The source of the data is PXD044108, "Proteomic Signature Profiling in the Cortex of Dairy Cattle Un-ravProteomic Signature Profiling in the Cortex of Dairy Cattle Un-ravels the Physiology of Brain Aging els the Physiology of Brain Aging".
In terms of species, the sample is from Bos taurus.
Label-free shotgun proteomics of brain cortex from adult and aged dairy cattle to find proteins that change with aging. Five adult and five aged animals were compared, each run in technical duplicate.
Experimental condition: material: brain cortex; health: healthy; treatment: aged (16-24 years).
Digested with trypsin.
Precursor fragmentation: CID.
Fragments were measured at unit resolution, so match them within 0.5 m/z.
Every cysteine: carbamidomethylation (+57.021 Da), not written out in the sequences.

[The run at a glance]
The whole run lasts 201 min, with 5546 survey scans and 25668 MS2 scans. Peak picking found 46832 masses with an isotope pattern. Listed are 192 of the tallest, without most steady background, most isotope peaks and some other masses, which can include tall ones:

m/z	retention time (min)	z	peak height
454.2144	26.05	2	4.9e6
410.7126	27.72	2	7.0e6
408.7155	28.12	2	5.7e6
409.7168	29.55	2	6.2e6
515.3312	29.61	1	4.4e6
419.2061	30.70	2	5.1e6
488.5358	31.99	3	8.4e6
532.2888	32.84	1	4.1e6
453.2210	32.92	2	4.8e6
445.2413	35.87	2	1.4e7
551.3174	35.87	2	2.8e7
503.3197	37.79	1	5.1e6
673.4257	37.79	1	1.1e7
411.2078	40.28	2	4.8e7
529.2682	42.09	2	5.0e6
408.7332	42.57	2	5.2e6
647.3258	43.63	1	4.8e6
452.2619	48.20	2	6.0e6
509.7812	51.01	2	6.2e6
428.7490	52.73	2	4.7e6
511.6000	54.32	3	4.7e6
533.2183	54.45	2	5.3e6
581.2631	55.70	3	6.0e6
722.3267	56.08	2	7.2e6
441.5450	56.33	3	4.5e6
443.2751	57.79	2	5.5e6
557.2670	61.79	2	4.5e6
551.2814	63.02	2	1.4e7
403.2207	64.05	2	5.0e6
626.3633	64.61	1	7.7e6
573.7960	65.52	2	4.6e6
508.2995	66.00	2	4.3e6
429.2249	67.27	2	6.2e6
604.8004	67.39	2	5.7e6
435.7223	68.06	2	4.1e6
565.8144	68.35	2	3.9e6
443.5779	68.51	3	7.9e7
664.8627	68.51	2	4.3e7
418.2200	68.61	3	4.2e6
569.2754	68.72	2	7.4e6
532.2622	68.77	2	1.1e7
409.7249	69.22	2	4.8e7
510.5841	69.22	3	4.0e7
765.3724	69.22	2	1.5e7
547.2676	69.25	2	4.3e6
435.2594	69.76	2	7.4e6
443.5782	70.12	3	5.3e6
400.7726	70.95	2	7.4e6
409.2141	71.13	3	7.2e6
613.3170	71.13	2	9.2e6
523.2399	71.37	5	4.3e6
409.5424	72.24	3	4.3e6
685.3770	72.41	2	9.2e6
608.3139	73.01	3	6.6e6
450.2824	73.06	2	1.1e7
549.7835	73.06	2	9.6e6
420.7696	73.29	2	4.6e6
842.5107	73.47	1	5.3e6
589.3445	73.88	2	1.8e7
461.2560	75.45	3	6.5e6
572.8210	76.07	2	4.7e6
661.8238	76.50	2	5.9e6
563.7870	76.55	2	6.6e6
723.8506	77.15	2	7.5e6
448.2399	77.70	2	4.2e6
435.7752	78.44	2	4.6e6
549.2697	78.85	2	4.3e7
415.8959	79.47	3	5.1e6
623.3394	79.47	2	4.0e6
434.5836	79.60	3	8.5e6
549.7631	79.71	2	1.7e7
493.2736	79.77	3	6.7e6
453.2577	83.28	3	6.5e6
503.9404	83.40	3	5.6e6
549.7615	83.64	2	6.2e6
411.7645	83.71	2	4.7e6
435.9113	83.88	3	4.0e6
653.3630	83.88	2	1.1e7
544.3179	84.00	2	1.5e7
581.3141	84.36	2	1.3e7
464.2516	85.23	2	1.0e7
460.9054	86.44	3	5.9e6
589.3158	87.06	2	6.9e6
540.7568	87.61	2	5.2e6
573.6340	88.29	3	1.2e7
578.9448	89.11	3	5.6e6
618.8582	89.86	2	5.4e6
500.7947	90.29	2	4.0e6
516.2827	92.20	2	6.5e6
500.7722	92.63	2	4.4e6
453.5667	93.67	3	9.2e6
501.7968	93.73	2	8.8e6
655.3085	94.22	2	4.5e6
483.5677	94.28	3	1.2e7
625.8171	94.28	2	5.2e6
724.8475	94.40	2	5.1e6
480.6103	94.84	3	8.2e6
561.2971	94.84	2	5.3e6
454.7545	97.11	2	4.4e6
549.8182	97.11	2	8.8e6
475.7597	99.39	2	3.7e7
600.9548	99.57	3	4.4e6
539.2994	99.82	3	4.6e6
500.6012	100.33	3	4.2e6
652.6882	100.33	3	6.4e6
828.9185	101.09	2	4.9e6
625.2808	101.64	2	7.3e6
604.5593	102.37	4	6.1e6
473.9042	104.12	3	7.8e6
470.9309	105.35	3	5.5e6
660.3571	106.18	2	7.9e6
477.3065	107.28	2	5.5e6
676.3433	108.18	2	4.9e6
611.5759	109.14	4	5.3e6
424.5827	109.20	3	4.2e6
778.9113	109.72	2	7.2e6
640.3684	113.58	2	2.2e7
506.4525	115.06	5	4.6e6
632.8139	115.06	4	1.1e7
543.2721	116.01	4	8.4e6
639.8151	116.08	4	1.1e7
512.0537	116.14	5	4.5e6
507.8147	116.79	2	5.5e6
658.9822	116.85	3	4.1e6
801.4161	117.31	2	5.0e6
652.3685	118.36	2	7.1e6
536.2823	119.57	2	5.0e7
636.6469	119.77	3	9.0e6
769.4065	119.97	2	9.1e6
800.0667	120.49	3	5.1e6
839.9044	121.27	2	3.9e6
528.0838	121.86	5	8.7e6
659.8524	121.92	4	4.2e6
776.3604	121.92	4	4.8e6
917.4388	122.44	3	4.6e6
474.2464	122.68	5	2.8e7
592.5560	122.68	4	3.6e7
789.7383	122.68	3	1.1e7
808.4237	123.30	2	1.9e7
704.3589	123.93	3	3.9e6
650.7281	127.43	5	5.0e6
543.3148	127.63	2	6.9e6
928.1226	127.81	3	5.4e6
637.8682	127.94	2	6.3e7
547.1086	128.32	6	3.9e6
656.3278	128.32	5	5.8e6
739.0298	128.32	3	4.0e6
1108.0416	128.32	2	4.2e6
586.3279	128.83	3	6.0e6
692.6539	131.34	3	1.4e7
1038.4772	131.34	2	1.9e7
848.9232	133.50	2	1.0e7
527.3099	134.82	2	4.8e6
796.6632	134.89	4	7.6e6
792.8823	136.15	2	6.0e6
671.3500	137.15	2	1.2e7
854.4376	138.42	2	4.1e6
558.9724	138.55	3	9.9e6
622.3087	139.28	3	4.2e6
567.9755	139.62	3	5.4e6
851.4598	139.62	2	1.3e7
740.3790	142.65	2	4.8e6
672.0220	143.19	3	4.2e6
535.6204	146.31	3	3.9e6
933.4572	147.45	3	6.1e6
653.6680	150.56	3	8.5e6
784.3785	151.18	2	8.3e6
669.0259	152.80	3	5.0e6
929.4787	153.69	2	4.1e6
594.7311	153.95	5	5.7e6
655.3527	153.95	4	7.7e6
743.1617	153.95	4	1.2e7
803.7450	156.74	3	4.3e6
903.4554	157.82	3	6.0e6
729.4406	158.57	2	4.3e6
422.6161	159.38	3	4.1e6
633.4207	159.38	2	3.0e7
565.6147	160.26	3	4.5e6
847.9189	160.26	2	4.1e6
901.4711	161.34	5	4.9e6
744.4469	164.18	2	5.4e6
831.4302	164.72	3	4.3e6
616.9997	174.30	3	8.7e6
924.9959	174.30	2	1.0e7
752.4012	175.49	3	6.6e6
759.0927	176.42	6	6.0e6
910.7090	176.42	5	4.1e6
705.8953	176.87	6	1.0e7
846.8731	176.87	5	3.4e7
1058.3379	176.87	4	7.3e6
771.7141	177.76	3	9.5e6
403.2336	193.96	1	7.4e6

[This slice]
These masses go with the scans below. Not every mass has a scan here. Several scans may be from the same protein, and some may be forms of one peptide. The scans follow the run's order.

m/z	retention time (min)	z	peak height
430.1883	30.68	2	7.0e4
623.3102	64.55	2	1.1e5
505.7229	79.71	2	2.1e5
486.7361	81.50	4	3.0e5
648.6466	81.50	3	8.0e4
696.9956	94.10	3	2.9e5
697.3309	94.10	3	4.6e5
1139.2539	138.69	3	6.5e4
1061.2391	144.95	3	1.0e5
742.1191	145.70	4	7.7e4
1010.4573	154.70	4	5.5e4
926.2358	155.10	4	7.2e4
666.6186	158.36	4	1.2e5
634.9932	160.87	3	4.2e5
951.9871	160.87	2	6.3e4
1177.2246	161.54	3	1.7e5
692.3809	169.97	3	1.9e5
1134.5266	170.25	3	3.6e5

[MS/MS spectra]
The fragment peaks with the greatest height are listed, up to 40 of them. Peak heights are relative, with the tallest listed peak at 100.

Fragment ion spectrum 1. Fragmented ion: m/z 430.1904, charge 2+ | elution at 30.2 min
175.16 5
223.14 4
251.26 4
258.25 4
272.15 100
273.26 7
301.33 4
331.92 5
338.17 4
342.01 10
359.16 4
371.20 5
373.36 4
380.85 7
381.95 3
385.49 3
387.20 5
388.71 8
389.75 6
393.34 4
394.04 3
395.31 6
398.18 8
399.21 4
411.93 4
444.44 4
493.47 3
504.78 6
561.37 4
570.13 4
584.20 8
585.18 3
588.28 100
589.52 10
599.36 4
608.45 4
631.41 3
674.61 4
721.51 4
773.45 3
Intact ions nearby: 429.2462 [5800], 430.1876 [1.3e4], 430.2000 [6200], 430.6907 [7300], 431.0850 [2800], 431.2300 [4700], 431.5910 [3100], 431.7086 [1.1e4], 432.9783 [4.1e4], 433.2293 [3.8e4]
Assignment: M[+15.9949]HSSEPR, possible, 55%
Peak labels: 588.28 is b5; 272.15 is y2; 175.16 is y1; 570.13 is b5-H2O

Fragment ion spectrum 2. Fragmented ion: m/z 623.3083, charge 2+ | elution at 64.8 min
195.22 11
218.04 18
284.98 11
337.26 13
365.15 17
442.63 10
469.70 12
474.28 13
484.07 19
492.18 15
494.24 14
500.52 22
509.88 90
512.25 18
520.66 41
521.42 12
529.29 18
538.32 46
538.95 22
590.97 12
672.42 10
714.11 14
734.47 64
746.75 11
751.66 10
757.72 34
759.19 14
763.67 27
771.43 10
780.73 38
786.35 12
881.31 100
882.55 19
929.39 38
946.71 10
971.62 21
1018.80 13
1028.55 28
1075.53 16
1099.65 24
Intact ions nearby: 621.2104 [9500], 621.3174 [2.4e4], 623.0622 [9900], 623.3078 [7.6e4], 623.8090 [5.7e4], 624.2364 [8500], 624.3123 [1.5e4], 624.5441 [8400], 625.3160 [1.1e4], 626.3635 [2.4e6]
Assignment: GIGHFCQEVAK, confident, 99%
Peak labels: 881.31 is y7; 509.88 is y8++; 734.47 is y6; 538.32 is y9++; 929.39 is b8; 1028.55 is b9; 1099.65 is b10; 512.25 is b5; 218.04 is y2; 365.15 is b4; 1075.53 is y9; 494.24 is b5-H2O; 337.26 is a4; 672.42 is b6

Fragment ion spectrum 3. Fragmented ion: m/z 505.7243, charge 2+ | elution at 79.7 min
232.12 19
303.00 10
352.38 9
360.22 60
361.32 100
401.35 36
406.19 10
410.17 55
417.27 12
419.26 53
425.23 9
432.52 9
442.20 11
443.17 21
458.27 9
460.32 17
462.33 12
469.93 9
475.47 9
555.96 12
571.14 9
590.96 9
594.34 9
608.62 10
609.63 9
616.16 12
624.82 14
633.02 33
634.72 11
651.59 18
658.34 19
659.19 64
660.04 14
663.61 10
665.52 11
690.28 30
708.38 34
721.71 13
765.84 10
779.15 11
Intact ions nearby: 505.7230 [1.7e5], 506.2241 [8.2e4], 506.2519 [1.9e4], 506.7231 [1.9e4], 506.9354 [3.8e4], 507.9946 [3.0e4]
Assignment: [+42.0106]-MEGGSFGAGR, confident, 99%
Peak labels: 360.22 is b3 or y4; 419.26 is y9++; 708.38 is y8 or b7; 690.28 is b7-H2O or y8-H2O; 232.12 is y2; 417.27 is b4; 303.00 is b2 or y3; 594.34 is y6

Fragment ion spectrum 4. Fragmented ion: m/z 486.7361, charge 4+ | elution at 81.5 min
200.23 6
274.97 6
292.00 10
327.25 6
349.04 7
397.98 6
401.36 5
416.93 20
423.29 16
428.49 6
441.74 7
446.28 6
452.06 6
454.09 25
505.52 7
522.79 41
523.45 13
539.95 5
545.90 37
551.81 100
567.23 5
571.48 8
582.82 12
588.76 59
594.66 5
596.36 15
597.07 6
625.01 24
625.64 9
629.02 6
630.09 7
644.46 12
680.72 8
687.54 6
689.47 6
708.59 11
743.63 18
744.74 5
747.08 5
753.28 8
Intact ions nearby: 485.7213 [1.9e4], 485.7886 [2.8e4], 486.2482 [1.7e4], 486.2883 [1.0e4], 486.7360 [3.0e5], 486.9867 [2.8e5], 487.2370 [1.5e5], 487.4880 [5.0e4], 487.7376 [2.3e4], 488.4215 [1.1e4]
Assignment: YQCDEGFAQHHVAIIR, confident, 99%
Peak labels: 551.81 is y14+++; 522.79 is y9++; 625.01 is y11++; 416.93 is y11+++; 423.29 is y7++; 596.36 is y10++; 708.59 is y6; 292.00 is b2; 753.28 is b6; 571.48 is y5; 689.47 is y12++; 687.54 is b11++; 567.23 is b4; 747.08 is y13++; 401.36 is y3

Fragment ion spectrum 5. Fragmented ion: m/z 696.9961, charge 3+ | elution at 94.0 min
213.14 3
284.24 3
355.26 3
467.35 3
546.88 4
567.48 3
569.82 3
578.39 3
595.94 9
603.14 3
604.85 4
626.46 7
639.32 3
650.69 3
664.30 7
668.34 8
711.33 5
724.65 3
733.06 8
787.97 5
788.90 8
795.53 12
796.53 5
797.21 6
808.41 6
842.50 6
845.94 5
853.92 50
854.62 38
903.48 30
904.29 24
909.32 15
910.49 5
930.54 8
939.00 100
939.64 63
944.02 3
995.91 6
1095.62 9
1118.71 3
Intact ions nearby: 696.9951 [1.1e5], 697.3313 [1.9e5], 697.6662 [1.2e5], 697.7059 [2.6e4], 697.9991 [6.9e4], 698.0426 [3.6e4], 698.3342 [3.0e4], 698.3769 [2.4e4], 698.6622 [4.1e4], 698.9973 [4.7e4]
Assignment: VLAVNQENEHLMEDYER, confident, 99%
Peak labels: 939.00 is y15++; 853.92 is y13++; 903.48 is y14++; 668.34 is y10++; 733.06 is y11++; 626.46 is y15+++; 842.50 is y6; 787.97 is y12-H2O++; 711.33 is y5; 546.88 is y8++; 213.14 is b2; 467.35 is y3; 284.24 is b3; 569.82 is y13+++; 355.26 is a4

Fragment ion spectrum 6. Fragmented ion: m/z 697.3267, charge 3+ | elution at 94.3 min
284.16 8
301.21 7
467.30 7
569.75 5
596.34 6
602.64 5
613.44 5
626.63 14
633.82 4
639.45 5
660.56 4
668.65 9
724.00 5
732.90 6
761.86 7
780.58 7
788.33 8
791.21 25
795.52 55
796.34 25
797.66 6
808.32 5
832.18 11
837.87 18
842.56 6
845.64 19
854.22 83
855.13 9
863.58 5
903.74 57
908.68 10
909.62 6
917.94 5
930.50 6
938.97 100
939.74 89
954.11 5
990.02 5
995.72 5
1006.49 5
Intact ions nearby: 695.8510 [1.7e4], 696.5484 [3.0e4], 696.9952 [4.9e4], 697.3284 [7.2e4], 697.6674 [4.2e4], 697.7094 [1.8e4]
Assignment: VLAVN[+0.9840]QENEHLMEDYER, possible, 45% / VLAVNQENEHLMEDYER as its M+1 isotope, unlikely, 35% / VLAVNQ[+0.9840]ENEHLMEDYER, unlikely, 10% / VLAVNQEN[+0.9840]EHLMEDYER, unlikely, 5%
Peak labels, taking the likeliest candidate: 854.22 is y13++; 903.74 is y14++; 845.64 is y13-H2O++; 626.63 is b6; 668.65 is y10++; 284.16 is b3; 467.30 is y3; 842.56 is y6; 732.90 is y11++

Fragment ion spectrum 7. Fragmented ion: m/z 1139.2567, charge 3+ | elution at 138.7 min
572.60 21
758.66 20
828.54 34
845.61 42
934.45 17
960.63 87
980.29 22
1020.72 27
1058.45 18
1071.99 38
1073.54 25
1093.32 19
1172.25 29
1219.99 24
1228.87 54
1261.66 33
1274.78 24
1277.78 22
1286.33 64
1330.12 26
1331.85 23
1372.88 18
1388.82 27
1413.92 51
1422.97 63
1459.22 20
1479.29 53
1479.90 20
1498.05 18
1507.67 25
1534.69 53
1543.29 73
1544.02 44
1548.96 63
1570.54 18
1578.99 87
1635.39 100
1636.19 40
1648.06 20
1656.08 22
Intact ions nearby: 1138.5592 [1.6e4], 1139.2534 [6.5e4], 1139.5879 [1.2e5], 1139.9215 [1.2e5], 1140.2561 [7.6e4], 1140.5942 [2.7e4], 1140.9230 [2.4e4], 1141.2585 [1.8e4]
Assignment: LQAEGHLCPSPAPVVVIVCGGNSIDSGELQALK, confident, 99%
Peak labels: 1635.39 is b32++; 1578.99 is b31++; 960.63 is y9; 1543.29 is b30++; 1286.33 is b25++; 1422.97 is b28++; 1548.96 is y15; 1228.87 is b24++; 1479.29 is b29++; 1413.92 is b28-H2O++; 845.61 is y8; 1071.99 is b21++; 828.54 is b16++; 1261.66 is b12; 1172.25 is b23++; 1388.82 is y14; 1020.72 is y20-H2O++; 1330.12 is b26++; 1073.54 is y10; 1274.78 is y12; 1219.99 is b24-H2O++; 1331.85 is y13; 980.29 is y19++; 1656.08 is b16; 572.60 is y5; 758.66 is y7; 1459.22 is y28++; 934.45 is b18++

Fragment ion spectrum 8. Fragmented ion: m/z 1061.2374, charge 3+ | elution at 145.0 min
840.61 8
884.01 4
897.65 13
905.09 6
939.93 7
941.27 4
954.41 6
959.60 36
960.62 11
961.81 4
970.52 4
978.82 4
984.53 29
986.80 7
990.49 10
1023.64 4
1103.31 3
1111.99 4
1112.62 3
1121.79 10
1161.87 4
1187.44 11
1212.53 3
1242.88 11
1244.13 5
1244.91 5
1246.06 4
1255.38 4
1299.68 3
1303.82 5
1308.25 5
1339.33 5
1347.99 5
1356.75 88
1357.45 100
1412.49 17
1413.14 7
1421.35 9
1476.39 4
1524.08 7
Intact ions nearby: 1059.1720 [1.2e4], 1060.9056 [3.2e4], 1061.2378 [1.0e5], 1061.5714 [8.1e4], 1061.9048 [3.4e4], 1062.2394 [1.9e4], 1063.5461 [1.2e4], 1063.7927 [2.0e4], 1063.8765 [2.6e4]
Assignment: LVQQ[+0.9840]PQNMSTFINRPALGILPPENFVEK, unlikely, 35% / LVQQPQNMSTFINRPALGILPPENFVEK as its M+1 isotope, unlikely, 10% / LVQ[+0.9840]QPQNMSTFINRPALGILPPENFVEK, unlikely, 10% / LVQQPQNMSTFIN[+0.9840]RPALGILPPENFVEK, unlikely, 10%
Peak labels, taking the likeliest candidate: 1356.75 is y24++; 959.60 is y8; 1412.49 is y25-H2O++; 897.65 is y16++; 1187.44 is y21++; 1242.88 is y11; 960.62 is y8 isotope; 1121.79 is y20++; 1421.35 is y25++; 840.61 is y15++; 1524.08 is y14; 954.41 is y17++; 1308.25 is y23++

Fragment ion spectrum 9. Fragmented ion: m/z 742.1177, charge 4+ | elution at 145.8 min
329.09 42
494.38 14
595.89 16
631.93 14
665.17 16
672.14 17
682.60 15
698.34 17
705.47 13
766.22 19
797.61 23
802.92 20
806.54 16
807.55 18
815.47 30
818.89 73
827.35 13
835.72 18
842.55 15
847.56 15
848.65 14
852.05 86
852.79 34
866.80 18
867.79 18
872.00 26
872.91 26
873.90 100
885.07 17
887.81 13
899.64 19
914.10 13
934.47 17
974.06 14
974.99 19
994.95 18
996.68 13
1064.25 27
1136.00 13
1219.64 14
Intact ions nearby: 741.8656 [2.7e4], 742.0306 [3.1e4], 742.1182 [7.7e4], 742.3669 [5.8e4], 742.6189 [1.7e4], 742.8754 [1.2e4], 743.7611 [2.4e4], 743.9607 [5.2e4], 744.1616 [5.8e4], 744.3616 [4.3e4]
Assignment: QALVVGKPSPYMFECITEHFSVDPGR as its M+1 isotope, possible, 60%
Peak labels: 852.05 is y22+++; 818.89 is y21+++; 329.09 is y3; 885.07 is y23+++; 847.56 is y14++; 494.38 is b5-NH3

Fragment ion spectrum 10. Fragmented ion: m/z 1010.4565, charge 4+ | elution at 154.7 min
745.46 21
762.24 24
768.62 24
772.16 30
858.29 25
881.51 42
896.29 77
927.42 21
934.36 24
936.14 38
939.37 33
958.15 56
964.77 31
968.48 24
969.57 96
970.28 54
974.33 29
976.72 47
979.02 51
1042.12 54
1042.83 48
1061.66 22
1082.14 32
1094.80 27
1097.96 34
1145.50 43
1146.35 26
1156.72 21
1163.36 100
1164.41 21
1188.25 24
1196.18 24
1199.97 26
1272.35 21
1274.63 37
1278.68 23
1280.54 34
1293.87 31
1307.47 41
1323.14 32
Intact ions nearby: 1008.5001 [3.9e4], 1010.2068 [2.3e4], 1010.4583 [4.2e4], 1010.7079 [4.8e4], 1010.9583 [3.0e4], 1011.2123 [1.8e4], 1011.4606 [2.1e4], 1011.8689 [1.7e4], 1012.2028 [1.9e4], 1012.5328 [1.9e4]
Assignment: none found

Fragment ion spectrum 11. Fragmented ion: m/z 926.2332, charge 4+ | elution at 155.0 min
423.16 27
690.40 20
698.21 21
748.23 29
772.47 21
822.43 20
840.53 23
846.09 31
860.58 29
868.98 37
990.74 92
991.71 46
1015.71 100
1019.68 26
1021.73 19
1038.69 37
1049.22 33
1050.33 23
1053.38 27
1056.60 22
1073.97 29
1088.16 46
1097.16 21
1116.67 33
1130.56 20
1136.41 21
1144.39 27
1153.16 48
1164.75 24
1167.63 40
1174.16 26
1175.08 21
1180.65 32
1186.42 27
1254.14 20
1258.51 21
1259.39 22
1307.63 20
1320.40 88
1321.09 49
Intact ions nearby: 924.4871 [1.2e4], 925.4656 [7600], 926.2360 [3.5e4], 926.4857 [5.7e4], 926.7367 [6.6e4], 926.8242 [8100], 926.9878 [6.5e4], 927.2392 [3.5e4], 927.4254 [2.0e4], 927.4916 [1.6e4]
Assignment: LNKPFIFDTKPLIVQYEVNFQNGIECGGAYVK, probable, 90%
Peak labels: 1153.16 is b30+++; 1088.16 is y19++; 1167.63 is y11; 1038.69 is y18++; 1116.67 is y29+++; 846.09 is b21+++; 1073.97 is b18++; 860.58 is b7; 1053.38 is y10; 1259.39 is b21-H2O++; 1130.56 is b19++

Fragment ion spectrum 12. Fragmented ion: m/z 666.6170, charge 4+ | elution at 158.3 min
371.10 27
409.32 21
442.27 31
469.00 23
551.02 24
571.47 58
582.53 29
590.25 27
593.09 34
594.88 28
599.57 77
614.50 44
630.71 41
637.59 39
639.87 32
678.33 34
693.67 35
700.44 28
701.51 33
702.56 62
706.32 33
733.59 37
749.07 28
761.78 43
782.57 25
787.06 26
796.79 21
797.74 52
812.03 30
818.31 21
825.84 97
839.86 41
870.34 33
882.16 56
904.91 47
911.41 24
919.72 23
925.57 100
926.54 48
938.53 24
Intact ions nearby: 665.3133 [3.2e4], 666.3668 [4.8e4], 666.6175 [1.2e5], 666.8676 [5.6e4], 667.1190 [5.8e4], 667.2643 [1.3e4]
Assignment: NKDDQVTVIGAGVTLHEALAAADLLK as its M+1 isotope, possible, 45% / N[+0.9840]KDDQVTVIGAGVTLHEALAAADLLK, unlikely, 15% / NKDDQ[+0.9840]VTVIGAGVTLHEALAAADLLK, unlikely, 10%
Peak labels, taking the likeliest candidate: 825.84 is y17++; 571.47 is b11++; 882.16 is y18++; 761.78 is y15++; 701.51 is y7; 796.79 is y16++

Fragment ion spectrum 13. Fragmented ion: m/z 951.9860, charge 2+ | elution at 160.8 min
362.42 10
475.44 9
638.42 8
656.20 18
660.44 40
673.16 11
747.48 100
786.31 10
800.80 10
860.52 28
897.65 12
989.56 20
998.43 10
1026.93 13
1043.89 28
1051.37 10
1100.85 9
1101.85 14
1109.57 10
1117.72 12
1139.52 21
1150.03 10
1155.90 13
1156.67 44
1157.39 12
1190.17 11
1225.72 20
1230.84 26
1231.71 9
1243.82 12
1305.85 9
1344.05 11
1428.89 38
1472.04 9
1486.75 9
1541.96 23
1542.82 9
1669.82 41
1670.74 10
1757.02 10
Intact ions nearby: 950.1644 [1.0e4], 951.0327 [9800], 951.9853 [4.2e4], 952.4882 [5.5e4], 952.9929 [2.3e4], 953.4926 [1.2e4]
Assignment: NMADQIIQEISGQIQSK, confident, 99%
Peak labels: 747.48 is y7; 1156.67 is b10; 1669.82 is b15; 660.44 is y6; 1428.89 is b13; 860.52 is y8; 1230.84 is y11; 1541.96 is b14; 1139.52 is b10-NH3; 1225.72 is b11-H2O; 989.56 is y9; 656.20 is b6-NH3; 1117.72 is y10; 1243.82 is b11; 897.65 is b8-NH3; 1344.05 is y12; 1670.74 is b15 isotope; 362.42 is y3; 1757.02 is b16; 786.31 is b7; 1542.82 is b14 isotope; 475.44 is y4; 1472.04 is y13; 1231.71 is y11 isotope

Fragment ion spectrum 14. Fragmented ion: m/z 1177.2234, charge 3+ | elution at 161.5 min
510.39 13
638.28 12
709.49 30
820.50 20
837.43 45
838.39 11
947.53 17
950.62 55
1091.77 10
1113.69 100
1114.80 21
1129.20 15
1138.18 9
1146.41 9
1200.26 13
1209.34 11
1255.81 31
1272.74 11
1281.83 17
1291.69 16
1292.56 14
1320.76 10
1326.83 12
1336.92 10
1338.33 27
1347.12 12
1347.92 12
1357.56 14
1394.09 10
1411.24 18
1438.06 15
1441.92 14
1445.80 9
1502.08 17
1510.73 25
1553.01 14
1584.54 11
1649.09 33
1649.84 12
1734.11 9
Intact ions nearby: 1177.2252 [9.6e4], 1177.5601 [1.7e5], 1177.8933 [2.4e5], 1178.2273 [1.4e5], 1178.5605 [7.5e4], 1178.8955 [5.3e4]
Assignment: KSPLTICFPEYTGSNTYEDAAAYIQAQFESK, confident, 99%
Peak labels: 1113.69 is y9; 950.62 is y8; 837.43 is y7; 1649.09 is b29++; 1255.81 is y11; 709.49 is y6; 1338.33 is b24-H2O++; 1510.73 is b27++; 1114.80 is y9 isotope; 820.50 is y7-NH3; 1411.24 is b25++; 947.53 is b8; 1281.83 is b23-H2O++; 1502.08 is b27-H2O++ or y26++; 1129.20 is b20-H2O++; 1438.06 is b26-H2O++ or b12; 1553.01 is y27++; 1441.92 is y13; 1200.26 is b22-H2O++; 510.39 is y4; 1347.12 is b24++; 638.28 is y5; 1326.83 is y12; 1209.34 is b22++; 1584.54 is b28++; 838.39 is y7 isotope; 1336.92 is b11; 1138.18 is b20++; 1734.11 is y15; 1445.80 is y25++

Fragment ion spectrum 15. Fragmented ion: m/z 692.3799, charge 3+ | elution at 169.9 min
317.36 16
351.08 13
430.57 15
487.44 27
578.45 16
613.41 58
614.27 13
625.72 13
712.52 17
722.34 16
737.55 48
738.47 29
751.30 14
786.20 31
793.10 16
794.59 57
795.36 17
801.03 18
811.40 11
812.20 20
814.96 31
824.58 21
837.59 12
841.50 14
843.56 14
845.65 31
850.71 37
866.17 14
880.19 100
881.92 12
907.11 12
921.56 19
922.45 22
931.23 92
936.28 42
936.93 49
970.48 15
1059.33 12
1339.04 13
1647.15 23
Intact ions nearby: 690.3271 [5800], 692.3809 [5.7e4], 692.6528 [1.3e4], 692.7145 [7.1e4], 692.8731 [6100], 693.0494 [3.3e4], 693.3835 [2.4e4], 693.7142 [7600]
Assignment: TLVEPACGAALAAIYSGLLGK, probable, 90%
Peak labels: 880.19 is b18++; 931.23 is y19++; 613.41 is b13++; 936.93 is b19++; 737.55 is y7; 850.71 is y8; 786.20 is b16-H2O++; 738.47 is y7 isotope; 487.44 is y5; 921.56 is y9; 317.36 is y3; 970.48 is b10; 430.57 is y4; 751.30 is b15++; 881.92 is y18++

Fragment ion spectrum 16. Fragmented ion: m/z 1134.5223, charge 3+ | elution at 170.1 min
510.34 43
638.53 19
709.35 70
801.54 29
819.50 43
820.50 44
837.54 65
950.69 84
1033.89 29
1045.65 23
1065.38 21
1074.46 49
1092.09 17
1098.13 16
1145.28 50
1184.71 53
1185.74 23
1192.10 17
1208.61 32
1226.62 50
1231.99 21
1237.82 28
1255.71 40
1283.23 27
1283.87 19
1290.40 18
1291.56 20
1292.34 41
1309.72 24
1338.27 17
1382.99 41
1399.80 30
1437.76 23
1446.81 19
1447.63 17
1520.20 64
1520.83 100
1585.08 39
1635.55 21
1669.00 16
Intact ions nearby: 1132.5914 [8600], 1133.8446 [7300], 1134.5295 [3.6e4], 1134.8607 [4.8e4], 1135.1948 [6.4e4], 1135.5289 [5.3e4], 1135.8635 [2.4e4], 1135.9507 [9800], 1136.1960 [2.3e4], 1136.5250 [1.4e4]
Against scan 14, the neutral mass is about 128.10 Da lighter. Shared peaks include that scan's y4, y5, y6, y7, y8 and y11. Moved by the same mass, divided by the ion's charge: that scan's b8 to 819.50 (b7 here), b11 to 1208.61 (b10 here), b20++ to 1074.46 (b19++ here), b22++ to 1145.28 (b21++ here), b27++ to 1446.81 (b26++ here).
Assignment: SPLTICFPEYTGSNTYEDAAAYIQAQFESK, probable, 90%
Peak labels: 950.69 is y8; 709.35 is y6; 837.54 is y7; 1520.20 is b27++; 1184.71 is y10; 1226.62 is b22++; 1145.28 is b21++; 1074.46 is b19++; 820.50 is y7-NH3; 819.50 is b7; 510.34 is y4; 1292.34 is y23++; 1382.99 is b25++; 1255.71 is y11; 1585.08 is b28++; 1208.61 is b10; 801.54 is b7-H2O; 1283.23 is b23++ or y23-H2O++; 1309.72 is b11; 1437.76 is b26-H2O++; 1045.65 is b9; 1185.74 is y10 isotope; 638.53 is y5; 1446.81 is b26++; 1338.27 is b24-H2O++

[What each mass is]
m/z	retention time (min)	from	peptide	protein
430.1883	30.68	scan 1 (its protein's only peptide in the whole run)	M[+15.9949]HSSEPR (uncertain)	C10H14orf39, if the peptide is right (rests on one peptide)
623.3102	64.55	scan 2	GIGHFCQEVAK	SDSL
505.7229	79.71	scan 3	[+42.0106]-MEGGSFGAGR	SYNGR3
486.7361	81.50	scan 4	YQCDEGFAQHHVAIIR	NCAN
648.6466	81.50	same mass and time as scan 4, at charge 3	YQCDEGFAQHHVAIIR	NCAN
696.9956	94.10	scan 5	VLAVNQENEHLMEDYER	ACTN4
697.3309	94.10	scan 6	VLAVN[+0.9840]QENEHLMEDYER (modification uncertain)	ACTN4
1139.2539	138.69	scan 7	LQAEGHLCPSPAPVVVIVCGGNSIDSGELQALK	SDSL
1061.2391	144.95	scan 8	LVQQ[+0.9840]PQNMSTFINRPALGILPPENFVEK (only a guess)	ABAT, if the peptide is right
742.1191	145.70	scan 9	QALVVGKPSPYMFECITEHFSVDPGR as its M+1 isotope (uncertain)	PDXP, if the peptide is right
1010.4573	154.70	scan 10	unassigned	-
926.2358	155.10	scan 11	LNKPFIFDTKPLIVQYEVNFQNGIECGGAYVK	CANX
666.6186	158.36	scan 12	NKDDQVTVIGAGVTLHEALAAADLLK as its M+1 isotope (only a guess)	TKT, if the peptide is right
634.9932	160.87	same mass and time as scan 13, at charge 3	NMADQIIQEISGQIQSK	TKT
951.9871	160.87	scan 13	NMADQIIQEISGQIQSK	TKT
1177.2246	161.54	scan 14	KSPLTICFPEYTGSNTYEDAAAYIQAQFESK	GNAO1
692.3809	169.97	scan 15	TLVEPACGAALAAIYSGLLGK	SDSL
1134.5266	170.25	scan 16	SPLTICFPEYTGSNTYEDAAAYIQAQFESK	GNAO1

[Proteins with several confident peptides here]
- Scans 2, 7 and 15: 3 peptides of L-serine deaminase (SDSL, A5PKH5). These scans cover residues 51-61 and 270-323 of its 329 residues.
- Scans 14 and 16: 2 peptides of Guanine nucleotide-binding protein G(o) subunit alpha (GNAO1, P08239). These scans cover residues 281-311 of its 354 residues.